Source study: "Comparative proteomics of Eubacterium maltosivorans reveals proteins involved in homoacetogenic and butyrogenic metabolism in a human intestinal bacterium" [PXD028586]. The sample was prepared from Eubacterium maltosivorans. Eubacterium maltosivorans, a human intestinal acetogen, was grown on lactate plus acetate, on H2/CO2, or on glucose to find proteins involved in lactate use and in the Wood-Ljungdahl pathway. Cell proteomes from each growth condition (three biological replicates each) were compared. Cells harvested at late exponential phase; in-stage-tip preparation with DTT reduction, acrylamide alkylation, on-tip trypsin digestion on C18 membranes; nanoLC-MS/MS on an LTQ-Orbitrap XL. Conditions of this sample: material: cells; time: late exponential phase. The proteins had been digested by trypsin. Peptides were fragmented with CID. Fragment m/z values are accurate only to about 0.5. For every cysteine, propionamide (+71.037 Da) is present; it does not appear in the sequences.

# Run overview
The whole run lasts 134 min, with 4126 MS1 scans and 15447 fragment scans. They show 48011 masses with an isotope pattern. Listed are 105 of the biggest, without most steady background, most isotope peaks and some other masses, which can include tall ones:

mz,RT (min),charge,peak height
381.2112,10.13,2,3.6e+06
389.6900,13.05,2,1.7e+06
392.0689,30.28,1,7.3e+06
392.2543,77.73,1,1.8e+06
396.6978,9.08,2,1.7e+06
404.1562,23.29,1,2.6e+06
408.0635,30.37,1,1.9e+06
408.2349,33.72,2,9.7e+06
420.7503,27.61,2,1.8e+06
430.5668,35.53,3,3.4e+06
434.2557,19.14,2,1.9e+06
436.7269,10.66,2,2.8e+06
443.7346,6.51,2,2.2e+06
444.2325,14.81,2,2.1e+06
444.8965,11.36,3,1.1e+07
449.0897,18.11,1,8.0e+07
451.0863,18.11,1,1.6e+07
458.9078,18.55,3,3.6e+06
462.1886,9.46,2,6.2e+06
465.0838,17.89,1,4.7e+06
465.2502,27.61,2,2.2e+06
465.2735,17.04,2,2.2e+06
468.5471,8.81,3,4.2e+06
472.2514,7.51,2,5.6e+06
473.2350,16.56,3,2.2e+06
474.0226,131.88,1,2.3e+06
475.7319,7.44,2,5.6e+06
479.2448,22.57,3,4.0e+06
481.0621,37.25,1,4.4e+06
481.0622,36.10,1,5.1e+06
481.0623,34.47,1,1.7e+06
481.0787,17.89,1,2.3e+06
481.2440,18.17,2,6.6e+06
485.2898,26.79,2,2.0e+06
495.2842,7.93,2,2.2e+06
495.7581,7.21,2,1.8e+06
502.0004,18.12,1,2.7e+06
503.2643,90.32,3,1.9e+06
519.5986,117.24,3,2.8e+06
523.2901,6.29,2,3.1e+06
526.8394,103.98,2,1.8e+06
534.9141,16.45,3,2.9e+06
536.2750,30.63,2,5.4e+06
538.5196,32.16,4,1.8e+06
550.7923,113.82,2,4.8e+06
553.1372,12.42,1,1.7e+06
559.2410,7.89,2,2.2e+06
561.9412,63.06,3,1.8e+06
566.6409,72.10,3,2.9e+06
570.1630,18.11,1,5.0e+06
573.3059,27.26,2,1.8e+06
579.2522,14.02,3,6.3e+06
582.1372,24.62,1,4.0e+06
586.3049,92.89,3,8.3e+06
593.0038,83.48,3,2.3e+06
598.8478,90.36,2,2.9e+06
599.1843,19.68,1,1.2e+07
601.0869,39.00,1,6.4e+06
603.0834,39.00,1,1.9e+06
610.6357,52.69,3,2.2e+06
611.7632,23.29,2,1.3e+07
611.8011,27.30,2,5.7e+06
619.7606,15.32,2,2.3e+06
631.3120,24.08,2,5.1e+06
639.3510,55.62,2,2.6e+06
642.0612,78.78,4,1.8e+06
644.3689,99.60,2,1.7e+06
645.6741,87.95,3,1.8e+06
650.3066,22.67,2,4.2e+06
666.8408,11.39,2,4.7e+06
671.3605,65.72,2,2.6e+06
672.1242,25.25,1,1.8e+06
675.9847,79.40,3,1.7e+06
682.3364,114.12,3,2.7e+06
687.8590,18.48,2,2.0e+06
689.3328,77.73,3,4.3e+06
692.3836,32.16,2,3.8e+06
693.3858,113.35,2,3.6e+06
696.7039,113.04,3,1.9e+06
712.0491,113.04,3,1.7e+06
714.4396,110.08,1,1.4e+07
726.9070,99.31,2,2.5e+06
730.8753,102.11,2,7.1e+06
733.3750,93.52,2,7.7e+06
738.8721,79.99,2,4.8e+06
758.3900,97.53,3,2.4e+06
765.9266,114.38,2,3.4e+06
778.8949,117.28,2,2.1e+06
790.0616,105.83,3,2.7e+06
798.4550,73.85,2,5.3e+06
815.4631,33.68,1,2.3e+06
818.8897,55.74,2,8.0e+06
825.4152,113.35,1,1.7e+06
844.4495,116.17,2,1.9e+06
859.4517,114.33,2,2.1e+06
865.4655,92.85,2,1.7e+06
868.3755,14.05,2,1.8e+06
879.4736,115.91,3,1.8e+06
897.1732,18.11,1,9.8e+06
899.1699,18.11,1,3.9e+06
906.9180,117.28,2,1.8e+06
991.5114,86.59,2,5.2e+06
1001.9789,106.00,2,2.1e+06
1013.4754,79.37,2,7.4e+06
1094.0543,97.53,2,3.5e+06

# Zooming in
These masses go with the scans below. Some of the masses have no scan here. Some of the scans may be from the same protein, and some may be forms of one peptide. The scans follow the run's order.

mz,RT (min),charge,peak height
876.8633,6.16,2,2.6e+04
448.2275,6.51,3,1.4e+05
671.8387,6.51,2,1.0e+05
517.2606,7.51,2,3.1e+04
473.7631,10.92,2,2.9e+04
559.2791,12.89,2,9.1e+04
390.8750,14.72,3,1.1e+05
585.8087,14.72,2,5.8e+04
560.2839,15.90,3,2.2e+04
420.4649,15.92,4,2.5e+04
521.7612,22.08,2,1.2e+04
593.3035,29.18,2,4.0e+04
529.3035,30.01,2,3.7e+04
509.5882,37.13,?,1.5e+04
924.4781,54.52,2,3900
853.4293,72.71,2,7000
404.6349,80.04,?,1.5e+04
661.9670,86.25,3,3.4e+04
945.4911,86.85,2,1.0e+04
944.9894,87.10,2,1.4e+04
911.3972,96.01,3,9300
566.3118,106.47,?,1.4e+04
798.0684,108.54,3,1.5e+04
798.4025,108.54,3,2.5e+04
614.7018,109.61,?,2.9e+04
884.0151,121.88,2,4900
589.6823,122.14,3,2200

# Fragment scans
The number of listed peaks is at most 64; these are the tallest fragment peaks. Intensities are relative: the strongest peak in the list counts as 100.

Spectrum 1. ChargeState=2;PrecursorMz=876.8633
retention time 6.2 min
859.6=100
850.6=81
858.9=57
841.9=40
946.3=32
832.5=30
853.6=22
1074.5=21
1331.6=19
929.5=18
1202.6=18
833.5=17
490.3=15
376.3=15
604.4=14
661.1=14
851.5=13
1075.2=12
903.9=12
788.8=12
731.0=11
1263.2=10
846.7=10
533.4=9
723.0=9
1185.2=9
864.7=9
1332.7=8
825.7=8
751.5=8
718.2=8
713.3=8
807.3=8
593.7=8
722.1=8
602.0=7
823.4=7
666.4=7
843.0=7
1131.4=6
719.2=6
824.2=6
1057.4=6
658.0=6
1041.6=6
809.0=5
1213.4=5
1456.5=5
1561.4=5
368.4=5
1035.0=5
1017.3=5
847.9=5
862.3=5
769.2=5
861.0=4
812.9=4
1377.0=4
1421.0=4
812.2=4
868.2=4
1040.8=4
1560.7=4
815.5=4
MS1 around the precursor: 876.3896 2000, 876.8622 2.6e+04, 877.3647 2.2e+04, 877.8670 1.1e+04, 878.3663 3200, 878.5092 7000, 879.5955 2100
Interpretation: EYEEQQNNNNNNSR
How sure: almost certain, 99%
Other possibilities: -
Peak identities: y8 = 946.3; y7 = 832.5; y9 = 1074.5; y11 = 1331.6; y8-NH3 = 929.5; y10 = 1202.6; y7 13C = 833.5; y4 = 490.3; y3 = 376.3; y5 = 604.4; b5-H2O = 661.1; y12^2+ = 731.0; b4-H2O = 533.4; y11 13C = 1332.7; b6 = 807.3; y10^2+ = 602.0; y11^2+ = 666.4; b9-H2O = 1131.4; y9-NH3 = 1057.4; b8-H2O = 1017.3; b13-H2O = 1560.7; y7-NH3 = 815.5

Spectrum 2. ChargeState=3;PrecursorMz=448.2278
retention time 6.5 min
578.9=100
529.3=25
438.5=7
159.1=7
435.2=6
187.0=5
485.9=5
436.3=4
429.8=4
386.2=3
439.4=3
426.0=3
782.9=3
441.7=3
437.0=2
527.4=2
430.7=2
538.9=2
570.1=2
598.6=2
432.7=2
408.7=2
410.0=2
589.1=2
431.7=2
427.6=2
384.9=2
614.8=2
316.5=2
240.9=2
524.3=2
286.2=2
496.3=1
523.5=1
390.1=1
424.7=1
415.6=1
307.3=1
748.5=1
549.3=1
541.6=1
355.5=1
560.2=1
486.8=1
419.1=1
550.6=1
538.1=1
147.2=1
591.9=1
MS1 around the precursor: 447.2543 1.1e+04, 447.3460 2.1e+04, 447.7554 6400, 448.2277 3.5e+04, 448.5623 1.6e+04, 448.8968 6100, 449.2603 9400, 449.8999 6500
Interpretation: SVVSGNNVTHSNK
How sure: almost certain, 99%
Other possibilities: -
Peak identities: y11^2+ = 578.9; y10^2+ = 529.3; a2 = 159.1; b2 = 187.0; y9^2+ = 485.9; b9^2+ = 429.8; b12^2+ = 598.6

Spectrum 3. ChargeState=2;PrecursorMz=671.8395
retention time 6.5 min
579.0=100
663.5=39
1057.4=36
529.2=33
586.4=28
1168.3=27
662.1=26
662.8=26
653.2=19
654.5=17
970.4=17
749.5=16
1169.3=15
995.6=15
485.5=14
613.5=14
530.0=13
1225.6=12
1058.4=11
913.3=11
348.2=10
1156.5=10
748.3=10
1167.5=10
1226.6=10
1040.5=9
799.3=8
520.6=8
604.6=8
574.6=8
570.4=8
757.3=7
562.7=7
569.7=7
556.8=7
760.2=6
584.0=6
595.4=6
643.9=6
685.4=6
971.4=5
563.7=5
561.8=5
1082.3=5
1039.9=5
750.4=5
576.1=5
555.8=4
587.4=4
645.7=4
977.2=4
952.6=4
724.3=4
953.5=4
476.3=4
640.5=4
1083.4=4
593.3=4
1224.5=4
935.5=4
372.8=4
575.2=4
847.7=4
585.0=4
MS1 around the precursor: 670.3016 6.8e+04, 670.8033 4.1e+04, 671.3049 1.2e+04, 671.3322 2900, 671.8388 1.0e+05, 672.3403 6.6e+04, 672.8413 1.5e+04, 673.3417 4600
Interpretation: SVVSGNNVTHSNK
How sure: almost certain, 99%
Other possibilities: -
Peak identities: y11^2+ = 579.0; y10 = 1057.4; y10^2+ = 529.2; y5 = 586.4; precursor-H2O^2+ = 662.8; y9 = 970.4; b10 = 995.6; y4 or y9^2+ = 485.5; y10 13C = 1058.4; y8 = 913.3; y3 = 348.2; y11 = 1156.5; y10-NH3 = 1040.5; y7 = 799.3; b8 = 757.3; y6 = 685.4; y9 13C = 971.4; y5 13C = 587.4; y9-H2O = 952.6

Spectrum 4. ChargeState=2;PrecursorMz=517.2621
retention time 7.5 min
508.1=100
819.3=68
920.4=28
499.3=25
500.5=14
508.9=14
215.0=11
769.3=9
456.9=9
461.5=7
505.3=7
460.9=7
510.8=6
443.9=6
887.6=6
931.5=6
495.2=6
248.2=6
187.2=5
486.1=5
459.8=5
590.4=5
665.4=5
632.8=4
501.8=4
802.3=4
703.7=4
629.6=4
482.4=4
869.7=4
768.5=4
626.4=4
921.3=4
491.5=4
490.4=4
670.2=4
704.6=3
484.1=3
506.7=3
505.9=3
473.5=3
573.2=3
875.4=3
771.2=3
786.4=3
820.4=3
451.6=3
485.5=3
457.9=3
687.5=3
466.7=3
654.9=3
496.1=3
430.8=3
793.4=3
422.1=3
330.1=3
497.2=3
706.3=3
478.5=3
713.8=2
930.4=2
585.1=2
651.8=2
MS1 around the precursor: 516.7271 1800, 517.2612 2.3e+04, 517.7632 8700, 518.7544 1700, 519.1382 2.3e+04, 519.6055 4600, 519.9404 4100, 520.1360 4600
Interpretation: ITDNENVTK
How sure: almost certain, 99%
Other possibilities: -
Peak identities: precursor-H2O^2+ = 508.1; y7 = 819.3; y8 = 920.4; b2 = 215.0; b7-NH3 = 769.3; y2 = 248.2; a2 = 187.2; y5 = 590.4; y7-NH3 = 802.3; y8 13C = 921.3; b6-NH3 = 670.2; b7 = 786.4; y7 13C = 820.4

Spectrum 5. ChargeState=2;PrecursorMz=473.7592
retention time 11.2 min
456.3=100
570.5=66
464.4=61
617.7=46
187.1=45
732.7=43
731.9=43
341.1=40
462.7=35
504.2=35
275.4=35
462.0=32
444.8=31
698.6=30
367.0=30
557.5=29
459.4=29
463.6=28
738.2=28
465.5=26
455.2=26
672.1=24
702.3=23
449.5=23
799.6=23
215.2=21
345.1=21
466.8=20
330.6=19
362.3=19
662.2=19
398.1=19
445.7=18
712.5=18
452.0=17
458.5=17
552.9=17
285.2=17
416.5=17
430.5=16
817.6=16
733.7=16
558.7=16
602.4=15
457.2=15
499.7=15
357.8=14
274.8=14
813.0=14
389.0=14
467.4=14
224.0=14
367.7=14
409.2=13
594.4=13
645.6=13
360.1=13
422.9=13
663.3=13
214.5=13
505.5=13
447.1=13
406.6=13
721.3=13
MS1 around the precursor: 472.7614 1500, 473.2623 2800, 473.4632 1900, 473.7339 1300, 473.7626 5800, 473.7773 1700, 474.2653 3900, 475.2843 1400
Interpretation: TLDIGGDKK
How sure: about even, 45%
Other possibilities: -
Peak identities: y6 = 617.7; y7 = 732.7; y5 = 504.2; y2 = 275.4; y7^2+ = 367.0; b6 = 557.5; b2 = 215.2; y7 13C = 733.7

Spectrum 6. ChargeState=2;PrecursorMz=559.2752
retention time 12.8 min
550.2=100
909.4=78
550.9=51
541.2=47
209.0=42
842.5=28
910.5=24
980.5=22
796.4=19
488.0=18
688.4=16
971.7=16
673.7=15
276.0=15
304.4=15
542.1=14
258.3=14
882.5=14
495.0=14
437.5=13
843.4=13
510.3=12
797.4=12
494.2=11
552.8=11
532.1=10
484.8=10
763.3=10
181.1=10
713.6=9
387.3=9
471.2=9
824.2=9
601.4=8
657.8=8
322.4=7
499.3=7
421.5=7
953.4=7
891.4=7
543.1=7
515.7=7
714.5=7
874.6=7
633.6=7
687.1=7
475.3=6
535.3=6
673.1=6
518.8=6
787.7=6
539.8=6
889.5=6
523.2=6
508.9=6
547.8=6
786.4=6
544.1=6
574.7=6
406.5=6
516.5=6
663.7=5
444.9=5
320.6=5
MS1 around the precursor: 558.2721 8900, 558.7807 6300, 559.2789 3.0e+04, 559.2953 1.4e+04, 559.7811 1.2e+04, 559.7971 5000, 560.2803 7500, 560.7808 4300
Interpretation: HAIYVEEEK
How sure: highly likely, 90%
Other possibilities: -
Peak identities: precursor-H2O^2+ = 550.2; y7 = 909.4; b2 = 209.0; b7 = 842.5; y7 13C = 910.5; y8 = 980.5; y6 = 796.4; y2 = 276.0; b3-H2O = 304.4; b7 13C = 843.4; y6 13C = 797.4; a2 = 181.1; y3-H2O = 387.3; b8-H2O = 953.4; y7-H2O = 891.4

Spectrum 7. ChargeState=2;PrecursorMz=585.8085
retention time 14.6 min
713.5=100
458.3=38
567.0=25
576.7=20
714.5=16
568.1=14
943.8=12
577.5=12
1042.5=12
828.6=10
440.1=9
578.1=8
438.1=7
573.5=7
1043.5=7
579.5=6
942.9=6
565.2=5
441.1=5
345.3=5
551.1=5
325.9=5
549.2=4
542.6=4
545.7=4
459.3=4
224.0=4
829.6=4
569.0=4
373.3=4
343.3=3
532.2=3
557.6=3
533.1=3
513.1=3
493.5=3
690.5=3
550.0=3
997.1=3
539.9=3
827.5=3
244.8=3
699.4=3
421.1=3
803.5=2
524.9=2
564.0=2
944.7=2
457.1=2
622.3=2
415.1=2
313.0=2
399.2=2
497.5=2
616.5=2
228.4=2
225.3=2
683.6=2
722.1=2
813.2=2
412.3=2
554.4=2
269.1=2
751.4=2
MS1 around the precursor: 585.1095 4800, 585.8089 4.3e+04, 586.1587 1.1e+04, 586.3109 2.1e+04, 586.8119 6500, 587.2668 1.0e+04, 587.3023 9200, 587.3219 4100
Interpretation: KVDDPAAEVAR
How sure: almost certain, 99%
Other possibilities: -
Peak identities: y7 = 713.5; b4 = 458.3; precursor-H2O^2+ = 576.7; y7 13C = 714.5; y9 = 943.8; y10 = 1042.5; y8 = 828.6; b4-H2O = 440.1; y10 13C = 1043.5; y3 = 345.3; b4 13C = 459.3; y8 13C = 829.6; b3 = 343.3; y9 13C = 944.7; y6 = 616.5

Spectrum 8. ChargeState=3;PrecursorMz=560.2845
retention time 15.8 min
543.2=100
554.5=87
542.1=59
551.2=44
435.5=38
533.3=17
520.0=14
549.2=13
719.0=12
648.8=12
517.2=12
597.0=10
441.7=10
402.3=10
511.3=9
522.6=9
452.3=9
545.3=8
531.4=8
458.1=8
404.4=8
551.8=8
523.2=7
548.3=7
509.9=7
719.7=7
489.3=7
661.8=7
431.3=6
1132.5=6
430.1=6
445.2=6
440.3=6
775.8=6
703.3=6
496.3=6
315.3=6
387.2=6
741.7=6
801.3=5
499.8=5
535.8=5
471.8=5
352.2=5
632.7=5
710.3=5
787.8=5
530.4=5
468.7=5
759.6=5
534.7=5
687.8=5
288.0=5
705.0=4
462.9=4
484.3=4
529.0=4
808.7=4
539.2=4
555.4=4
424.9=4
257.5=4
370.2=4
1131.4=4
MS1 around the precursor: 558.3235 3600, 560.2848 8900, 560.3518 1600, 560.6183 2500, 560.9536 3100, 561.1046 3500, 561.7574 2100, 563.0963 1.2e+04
Interpretation: ELDEKGQAYDKNIR
How sure: almost certain, 99%
Other possibilities: -
Peak identities: precursor-H2O^3+ = 554.5; y12^2+ = 719.0; y13^3+ or b9^2+ = 517.2; y10^2+ = 597.0; y11^3+ = 441.7; y3 = 402.3; y13-H2O^3+ = 511.3; y7^2+ = 440.3; y4 = 530.4

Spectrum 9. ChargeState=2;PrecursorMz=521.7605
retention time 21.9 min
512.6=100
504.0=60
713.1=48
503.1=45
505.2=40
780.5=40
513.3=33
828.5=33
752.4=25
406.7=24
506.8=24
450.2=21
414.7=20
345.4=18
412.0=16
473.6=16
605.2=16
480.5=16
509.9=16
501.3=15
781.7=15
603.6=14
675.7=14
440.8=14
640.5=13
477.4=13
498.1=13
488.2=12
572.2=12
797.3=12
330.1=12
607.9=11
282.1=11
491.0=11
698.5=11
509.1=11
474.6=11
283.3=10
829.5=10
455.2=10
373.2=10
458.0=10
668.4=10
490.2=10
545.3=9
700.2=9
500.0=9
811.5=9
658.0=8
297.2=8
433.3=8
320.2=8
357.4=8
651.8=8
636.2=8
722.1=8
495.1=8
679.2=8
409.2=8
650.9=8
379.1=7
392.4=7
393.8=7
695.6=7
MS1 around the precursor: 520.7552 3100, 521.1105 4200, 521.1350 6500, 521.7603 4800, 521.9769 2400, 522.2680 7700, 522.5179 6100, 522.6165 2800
Against scan 7, the neutral mass is about 128.10 Da lighter. Shared peaks include that scan's y3, y7 and y8. Moved by the same mass: scan 7's b4 to 330.1 (b3 here).
Interpretation: VDDPAAEVAR
How sure: almost certain, 98%
Other possibilities: -
Peak identities: precursor-H2O^2+ = 512.6; y7 = 713.1; y8 = 828.5; y3 = 345.4; b8 = 797.3; b3 = 330.1; b7 = 698.5; y8 13C = 829.5; y5 = 545.3; y7^2+ = 357.4; b4-H2O = 409.2; y7-H2O = 695.6

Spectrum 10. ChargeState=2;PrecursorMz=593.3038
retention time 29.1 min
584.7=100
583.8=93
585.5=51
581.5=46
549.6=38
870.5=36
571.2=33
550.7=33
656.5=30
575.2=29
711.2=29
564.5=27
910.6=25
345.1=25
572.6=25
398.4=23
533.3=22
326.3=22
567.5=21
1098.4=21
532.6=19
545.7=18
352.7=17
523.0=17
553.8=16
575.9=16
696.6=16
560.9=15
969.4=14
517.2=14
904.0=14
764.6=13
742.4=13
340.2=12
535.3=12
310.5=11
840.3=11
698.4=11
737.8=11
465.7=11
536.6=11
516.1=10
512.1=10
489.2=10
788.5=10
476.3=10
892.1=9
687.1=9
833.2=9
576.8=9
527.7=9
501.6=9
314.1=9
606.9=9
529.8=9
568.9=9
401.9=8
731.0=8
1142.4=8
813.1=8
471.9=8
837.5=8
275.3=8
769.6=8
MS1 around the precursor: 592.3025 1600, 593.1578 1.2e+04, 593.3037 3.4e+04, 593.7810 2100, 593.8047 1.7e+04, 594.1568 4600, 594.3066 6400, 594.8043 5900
Interpretation: SEVTLAPDPEK
How sure: almost certain, 99%
Other possibilities: -
Peak identities: precursor-H2O^2+ = 584.7; y8 = 870.5; y6 = 656.5; b9 = 910.6; y9 = 969.4; b7 = 698.4; y7 = 769.6

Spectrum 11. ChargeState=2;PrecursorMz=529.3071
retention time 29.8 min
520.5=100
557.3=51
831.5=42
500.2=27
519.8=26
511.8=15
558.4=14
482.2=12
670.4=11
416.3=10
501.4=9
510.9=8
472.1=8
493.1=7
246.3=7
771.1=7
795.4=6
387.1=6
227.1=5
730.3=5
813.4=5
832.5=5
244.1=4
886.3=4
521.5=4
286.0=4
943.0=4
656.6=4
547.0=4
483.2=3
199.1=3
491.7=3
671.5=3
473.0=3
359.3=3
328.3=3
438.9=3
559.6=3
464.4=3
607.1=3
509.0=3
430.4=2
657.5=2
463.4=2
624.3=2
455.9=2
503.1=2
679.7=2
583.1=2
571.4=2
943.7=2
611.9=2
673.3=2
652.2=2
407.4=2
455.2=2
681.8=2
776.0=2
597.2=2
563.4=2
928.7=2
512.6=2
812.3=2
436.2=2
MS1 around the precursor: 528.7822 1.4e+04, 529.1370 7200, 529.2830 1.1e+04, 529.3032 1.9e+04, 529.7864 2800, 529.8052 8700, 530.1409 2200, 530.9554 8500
Interpretation: LLTGNEAIAR
How sure: almost certain, 99%
Other possibilities: -
Peak identities: precursor-H2O^2+ = 520.5; y8 = 831.5; b5-NH3 = 482.2; y8^2+ = 416.3; y2 = 246.3; b8-NH3 = 795.4; b2 = 227.1; y7 = 730.3; y8-H2O = 813.4; y8 13C = 832.5; b5-NH3 13C = 483.2; a2 = 199.1; y3 = 359.3; y4 = 430.4

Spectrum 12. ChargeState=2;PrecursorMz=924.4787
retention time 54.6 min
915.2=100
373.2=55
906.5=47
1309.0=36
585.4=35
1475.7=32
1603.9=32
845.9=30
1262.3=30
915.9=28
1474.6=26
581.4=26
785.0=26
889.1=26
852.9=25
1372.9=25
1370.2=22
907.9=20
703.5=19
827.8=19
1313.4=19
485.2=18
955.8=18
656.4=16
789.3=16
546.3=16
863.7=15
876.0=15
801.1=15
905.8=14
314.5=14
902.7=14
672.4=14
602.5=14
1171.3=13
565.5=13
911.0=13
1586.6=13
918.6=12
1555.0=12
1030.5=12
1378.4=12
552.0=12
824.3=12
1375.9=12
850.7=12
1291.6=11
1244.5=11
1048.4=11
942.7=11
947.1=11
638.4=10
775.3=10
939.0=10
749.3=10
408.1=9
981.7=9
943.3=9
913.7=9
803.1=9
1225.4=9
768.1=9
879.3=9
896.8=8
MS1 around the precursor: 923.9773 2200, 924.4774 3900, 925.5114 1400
Interpretation: EALYGKSEVTLAPDPEK via the M+1 peak
How sure: almost certain, 99%
Other possibilities: -
Peak identities: precursor-H2O^2+ = 915.2; y3 = 373.2; y5 = 585.4; b14 = 1474.6; y12 = 1313.4; y9^2+ = 485.2; y6 = 656.4; b12-H2O = 1244.5; b7 = 749.3

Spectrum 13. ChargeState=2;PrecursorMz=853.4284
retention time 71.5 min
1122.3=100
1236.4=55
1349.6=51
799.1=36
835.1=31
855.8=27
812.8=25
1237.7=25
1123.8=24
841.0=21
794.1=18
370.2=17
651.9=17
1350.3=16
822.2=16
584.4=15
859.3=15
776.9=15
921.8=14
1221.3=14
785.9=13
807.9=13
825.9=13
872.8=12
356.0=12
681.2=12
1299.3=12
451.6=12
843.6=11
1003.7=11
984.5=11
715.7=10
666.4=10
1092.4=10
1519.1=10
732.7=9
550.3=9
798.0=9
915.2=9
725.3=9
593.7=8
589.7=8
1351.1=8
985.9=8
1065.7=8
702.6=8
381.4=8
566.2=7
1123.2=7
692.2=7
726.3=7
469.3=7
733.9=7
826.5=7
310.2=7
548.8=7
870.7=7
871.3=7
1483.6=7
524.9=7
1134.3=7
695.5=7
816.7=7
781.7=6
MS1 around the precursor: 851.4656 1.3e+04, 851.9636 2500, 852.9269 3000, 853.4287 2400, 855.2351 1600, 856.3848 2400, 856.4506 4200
Interpretation: GQAVINPTDDELAAYK via the M+1 peak
How sure: more likely than not, 75%
Other possibilities: GQAVIN(+0.98)PTDDELAAYK, less likely, 10%
Either deamidation, or the instrument picked a heavier isotope.
Peak identities under the best match: y10 = 1122.3; y11 = 1236.4; y12 = 1349.6; b4 = 356.0; precursor-H2O^2+ = 843.6; y12-H2O^2+ = 666.4; b6-NH3 = 566.2; b5 = 469.3; y2 = 310.2

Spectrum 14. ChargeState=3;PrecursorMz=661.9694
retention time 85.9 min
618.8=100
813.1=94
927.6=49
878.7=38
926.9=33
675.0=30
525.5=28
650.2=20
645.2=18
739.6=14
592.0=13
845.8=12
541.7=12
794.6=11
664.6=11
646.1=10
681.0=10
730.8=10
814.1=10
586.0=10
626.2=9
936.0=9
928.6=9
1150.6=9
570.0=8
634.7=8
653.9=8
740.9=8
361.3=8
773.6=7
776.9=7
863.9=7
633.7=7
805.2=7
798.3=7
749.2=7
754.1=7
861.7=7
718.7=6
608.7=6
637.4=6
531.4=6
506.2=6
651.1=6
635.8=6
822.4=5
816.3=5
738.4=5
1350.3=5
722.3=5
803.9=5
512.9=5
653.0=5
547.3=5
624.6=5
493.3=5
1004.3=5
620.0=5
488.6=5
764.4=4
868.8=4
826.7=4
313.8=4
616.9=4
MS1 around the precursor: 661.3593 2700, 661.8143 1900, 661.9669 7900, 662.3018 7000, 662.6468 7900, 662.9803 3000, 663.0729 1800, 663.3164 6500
Interpretation: MPMFEPSDSQEAKDMLK
How sure: almost certain, 99%
Other possibilities: -
Peak identities: y16^3+ = 618.8; y14^2+ = 813.1; y15^2+ = 878.7; y16^2+ = 926.9; y12^2+ = 675.0; y9^2+ = 525.5; y13^2+ or b13^2+ = 739.6; y15^3+ = 586.0; y11^2+ = 626.2; b10 = 1150.6; y4 = 506.2

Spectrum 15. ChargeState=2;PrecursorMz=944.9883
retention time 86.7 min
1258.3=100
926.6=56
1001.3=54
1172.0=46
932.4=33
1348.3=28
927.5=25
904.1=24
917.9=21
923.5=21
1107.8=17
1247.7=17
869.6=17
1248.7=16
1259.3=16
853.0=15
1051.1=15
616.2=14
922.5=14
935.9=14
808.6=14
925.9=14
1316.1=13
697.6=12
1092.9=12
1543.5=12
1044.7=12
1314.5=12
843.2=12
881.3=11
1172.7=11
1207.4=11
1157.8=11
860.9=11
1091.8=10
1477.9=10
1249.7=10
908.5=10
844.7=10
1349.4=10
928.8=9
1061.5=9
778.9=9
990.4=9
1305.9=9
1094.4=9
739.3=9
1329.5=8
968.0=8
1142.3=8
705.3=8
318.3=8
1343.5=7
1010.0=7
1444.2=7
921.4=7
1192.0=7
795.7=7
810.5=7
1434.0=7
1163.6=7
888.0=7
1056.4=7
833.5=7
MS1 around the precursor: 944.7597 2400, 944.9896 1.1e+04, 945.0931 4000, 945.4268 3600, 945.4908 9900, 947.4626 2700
Interpretation: ALNLETGEEVKEMVQAK
How sure: almost certain, 99%
Other possibilities: -
Peak identities: y8 = 932.4; y12 = 1348.3; y11 = 1247.7; y11 13C = 1248.7; y15^2+ = 853.0; precursor-H2O^2+ = 935.9; b14 = 1543.5; y12 13C = 1349.4; y9 = 1061.5; y13^2+ = 739.3; y6 = 705.3; y14^2+ = 795.7; b8-H2O = 810.5; b10 = 1056.4; y7 = 833.5

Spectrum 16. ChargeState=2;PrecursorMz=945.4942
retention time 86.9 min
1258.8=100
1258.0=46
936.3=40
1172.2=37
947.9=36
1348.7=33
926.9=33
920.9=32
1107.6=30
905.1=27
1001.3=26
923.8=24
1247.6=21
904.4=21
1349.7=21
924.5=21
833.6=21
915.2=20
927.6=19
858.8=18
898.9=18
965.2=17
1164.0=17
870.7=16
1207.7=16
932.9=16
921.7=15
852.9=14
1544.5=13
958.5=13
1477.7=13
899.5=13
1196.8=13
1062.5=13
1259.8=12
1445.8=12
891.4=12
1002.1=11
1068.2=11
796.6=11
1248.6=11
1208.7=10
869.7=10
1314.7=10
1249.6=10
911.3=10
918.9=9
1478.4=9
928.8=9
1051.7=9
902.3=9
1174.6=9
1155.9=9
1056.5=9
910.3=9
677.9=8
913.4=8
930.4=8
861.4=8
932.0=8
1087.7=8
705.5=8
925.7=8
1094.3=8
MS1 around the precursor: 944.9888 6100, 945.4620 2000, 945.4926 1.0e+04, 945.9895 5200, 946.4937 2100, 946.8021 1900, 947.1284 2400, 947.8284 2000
Interpretation: ALNLETGEEVKEMVQAK via the M+1 peak
How sure: more likely than not, 70%
Other possibilities: -
Peak identities: precursor-H2O^2+ = 936.3; y12 = 1348.7; y11 = 1247.6; y12 13C = 1349.7; y7 = 833.6; y15^2+ = 852.9; y13 = 1477.7; y11 13C = 1248.6; b10 = 1056.5; y6 = 705.5

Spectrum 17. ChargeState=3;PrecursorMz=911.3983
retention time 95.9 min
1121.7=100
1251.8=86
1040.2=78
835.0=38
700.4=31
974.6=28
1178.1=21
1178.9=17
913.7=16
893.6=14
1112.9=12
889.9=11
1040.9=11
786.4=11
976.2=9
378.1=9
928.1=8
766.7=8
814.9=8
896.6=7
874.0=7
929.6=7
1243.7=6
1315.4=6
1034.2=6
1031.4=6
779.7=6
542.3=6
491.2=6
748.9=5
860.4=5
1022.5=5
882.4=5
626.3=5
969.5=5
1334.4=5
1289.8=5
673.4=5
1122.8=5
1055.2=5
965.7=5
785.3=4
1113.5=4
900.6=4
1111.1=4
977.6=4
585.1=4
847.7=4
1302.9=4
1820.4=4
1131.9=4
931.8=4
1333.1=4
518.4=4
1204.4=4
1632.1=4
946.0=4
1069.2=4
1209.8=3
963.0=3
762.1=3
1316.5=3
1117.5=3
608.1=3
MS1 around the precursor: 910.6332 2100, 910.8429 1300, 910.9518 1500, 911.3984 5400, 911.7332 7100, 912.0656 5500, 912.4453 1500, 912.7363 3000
Interpretation: TEFLYMNSDTMPDEEKQYEAYK
How sure: almost certain, 99%
Other possibilities: -
Peak identities: y18^2+ = 1121.7; y20^2+ = 1251.8; y17^2+ = 1040.2; y20^3+ = 835.0; y11^2+ = 700.4; y16^2+ = 974.6; y19^2+ = 1178.1; b15-H2O^2+ = 893.6; y18-H2O^2+ or y18-NH3^2+ = 1112.9; b3 = 378.1; y14^2+ = 874.0; y7 = 929.6; b4 = 491.2; b7-NH3 = 882.4; a5 = 626.3; b8-NH3 = 969.5; y5 = 673.4; b6 = 785.3

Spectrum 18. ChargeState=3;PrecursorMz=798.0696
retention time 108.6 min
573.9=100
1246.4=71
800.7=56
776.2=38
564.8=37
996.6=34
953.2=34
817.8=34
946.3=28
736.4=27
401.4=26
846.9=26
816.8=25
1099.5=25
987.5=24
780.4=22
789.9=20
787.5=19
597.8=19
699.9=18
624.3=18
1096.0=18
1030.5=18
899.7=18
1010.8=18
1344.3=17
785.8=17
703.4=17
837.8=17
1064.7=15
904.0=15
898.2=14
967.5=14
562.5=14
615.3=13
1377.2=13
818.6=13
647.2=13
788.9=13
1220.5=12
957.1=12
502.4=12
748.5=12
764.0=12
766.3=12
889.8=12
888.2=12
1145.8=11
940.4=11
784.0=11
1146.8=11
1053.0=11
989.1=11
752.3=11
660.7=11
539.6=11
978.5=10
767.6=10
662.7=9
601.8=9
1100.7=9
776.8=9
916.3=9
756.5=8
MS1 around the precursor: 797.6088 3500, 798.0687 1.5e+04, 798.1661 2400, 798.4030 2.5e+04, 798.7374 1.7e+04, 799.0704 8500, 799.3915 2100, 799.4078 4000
Interpretation: AMGIDVIGKDVFPTM(+15.99)GELTPER
How sure: highly likely, 90%
Other possibilities: -
Peak identities: y10^2+ = 573.9; b12 = 1246.4; y15^3+ = 564.8; b19^2+ = 996.6; y17^2+ = 953.2; y15^2+ = 846.9; b11 = 1099.5; b19-H2O^2+ = 987.5; b15-H2O^2+ = 787.5; y20^2+ = 1096.0; y18^2+ = 1010.8; y5 = 615.3; y14^2+ = 818.6; y11^2+ = 647.2; b17^2+ = 889.8; b11 13C = 1100.7

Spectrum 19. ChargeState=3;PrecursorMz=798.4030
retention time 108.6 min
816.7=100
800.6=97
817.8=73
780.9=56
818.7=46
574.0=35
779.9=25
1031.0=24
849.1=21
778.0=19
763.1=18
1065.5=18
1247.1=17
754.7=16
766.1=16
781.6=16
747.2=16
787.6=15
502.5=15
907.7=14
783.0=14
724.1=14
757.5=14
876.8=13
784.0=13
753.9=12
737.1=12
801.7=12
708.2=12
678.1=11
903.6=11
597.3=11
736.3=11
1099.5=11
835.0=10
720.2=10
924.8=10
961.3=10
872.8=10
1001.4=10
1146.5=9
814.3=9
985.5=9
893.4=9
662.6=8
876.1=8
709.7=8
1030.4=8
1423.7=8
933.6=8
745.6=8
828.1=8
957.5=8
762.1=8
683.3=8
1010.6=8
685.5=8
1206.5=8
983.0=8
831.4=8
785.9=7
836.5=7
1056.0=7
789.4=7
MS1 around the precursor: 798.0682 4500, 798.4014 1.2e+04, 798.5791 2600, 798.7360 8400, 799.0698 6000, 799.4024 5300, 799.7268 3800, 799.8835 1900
Interpretation: AMGIDVIGKDVFPTM(+15.99)GELTPER via the M+1 peak
How sure: less likely, 35%
Other possibilities: -
Peak identities: y10^2+ = 574.0; y13^2+ = 754.7; b15-H2O^2+ = 787.6; y4 = 502.5; b8 = 757.5; y16^2+ = 903.6; y10 = 1146.5; y13-H2O^2+ = 745.6; y18^2+ = 1010.6

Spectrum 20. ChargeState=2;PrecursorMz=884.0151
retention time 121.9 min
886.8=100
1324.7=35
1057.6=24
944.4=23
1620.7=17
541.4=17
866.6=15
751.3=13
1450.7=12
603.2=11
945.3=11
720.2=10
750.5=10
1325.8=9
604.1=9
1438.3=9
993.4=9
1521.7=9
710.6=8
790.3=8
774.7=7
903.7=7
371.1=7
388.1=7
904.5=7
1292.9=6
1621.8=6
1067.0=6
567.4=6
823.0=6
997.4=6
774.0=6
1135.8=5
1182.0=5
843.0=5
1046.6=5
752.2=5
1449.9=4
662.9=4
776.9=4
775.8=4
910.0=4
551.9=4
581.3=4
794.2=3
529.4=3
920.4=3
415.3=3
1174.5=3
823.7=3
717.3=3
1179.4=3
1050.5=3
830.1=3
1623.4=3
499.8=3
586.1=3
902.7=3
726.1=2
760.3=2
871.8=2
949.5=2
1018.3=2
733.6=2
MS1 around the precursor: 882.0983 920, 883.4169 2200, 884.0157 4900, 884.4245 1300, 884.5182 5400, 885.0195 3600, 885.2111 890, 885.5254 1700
Interpretation: SLEIPAVLGLGDITAAVK
How sure: almost certain, 99%
Other possibilities: -
Peak identities: y14 = 1324.7; y11 = 1057.6; y10 = 944.4; b17 = 1620.7; b15 = 1450.7; y10 13C = 945.3; y14 13C = 1325.8; b10 = 993.4; b16 = 1521.7; y15-H2O^2+ or b7 = 710.6; y4-NH3 = 371.1; y4 = 388.1; b17 13C = 1621.8; y14^2+ = 662.9; y11^2+ = 529.4; y7 = 717.3; b11 = 1050.5

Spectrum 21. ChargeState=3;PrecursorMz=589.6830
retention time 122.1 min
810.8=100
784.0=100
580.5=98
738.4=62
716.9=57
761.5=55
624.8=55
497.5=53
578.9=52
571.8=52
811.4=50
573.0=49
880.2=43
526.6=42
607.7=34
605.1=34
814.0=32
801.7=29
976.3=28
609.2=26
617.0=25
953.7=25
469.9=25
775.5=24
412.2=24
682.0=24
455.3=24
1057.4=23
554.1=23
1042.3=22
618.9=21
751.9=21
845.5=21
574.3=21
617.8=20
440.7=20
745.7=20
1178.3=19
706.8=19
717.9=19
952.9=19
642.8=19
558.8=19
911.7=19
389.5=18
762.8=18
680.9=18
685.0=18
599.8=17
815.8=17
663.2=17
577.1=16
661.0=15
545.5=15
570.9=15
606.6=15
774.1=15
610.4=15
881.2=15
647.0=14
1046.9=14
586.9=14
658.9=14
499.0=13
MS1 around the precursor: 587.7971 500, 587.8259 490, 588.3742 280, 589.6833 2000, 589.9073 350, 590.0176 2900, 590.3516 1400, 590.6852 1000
Interpretation: SLEIPAVLGLGDITAAVK
How sure: highly likely, 90%
Other possibilities: -
Peak identities: b17^2+ = 810.8; y16^2+ = 784.0; b15-H2O^2+ = 716.9; b16^2+ = 761.5; b10^2+ = 497.5; y12^2+ = 578.9; b9^2+ = 440.7; y14^2+ = 663.2

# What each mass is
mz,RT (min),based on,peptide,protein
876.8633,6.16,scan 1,EYEEQQNNNNNNSR,Asp23/Gls24 family envelope stress response protein (A0A4P9CAY8)
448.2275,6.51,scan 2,SVVSGNNVTHSNK,rpmB
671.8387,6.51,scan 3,SVVSGNNVTHSNK,rpmB
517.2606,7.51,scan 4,ITDNENVTK,Asp23/Gls24 family envelope stress response protein (A0A4P9CAY8)
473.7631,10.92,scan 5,TLDIGGDKK (only a guess),"ptsP, if the peptide is right"
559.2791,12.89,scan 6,HAIYVEEEK,iorA
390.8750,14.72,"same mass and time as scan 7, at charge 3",KVDDPAAEVAR,ptsP
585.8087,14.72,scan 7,KVDDPAAEVAR,ptsP
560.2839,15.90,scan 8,ELDEKGQAYDKNIR,ptsP
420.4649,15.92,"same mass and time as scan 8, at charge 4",ELDEKGQAYDKNIR,ptsP
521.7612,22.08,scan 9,VDDPAAEVAR,ptsP
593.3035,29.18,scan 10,SEVTLAPDPEK,iorA
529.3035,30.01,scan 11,LLTGNEAIAR,iorA
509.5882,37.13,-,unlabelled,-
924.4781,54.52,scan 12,EALYGKSEVTLAPDPEK via the M+1 peak,iorA
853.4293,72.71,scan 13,GQAVINPTDDELAAYK via the M+1 peak (uncertain),ptsP
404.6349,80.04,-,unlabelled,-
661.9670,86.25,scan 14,MPMFEPSDSQEAKDMLK,iorA
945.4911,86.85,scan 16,ALNLETGEEVKEMVQAK via the M+1 peak (uncertain),"ptsP, if the peptide is right"
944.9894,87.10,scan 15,ALNLETGEEVKEMVQAK,ptsP
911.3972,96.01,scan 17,TEFLYMNSDTMPDEEKQYEAYK,ptsP
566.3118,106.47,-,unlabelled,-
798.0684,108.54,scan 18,AMGIDVIGKDVFPTM(+15.99)GELTPER,iorA
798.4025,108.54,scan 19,AMGIDVIGKDVFPTM(+15.99)GELTPER via the M+1 peak (only a guess),"iorA, if the peptide is right"
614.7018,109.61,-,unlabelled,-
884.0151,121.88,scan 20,SLEIPAVLGLGDITAAVK,ptsP
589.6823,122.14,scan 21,SLEIPAVLGLGDITAAVK,ptsP

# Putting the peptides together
- Scans 1 and 4: 2 peptides of Asp23/Gls24 family envelope stress response protein (CPZ25_015340, A0A4P9CAY8). These scans cover residues 67-75 and 138-151 of its 172 residues.
- Scans 6, 10, 11, 12, 14 and 18: 6 peptides of Indolepyruvate oxidoreductase subunit IorA (iorA, A0A4P9C6R8). These scans cover residues 4-13, 125-141, 291-312, 315-331 and 586-594 of its 594 residues. Scan 19 may belong here too.
- Scans 7, 8, 9, 13, 15, 17, 20 and 21: 7 peptides of Phosphoenolpyruvate-protein phosphotransferase (ptsP, A0A4P9CE02). These scans cover residues 31-41, 195-212, 224-239, 296-317, 411-424 and 552-568 of its 577 residues. Scans 5 and 16 may belong here too.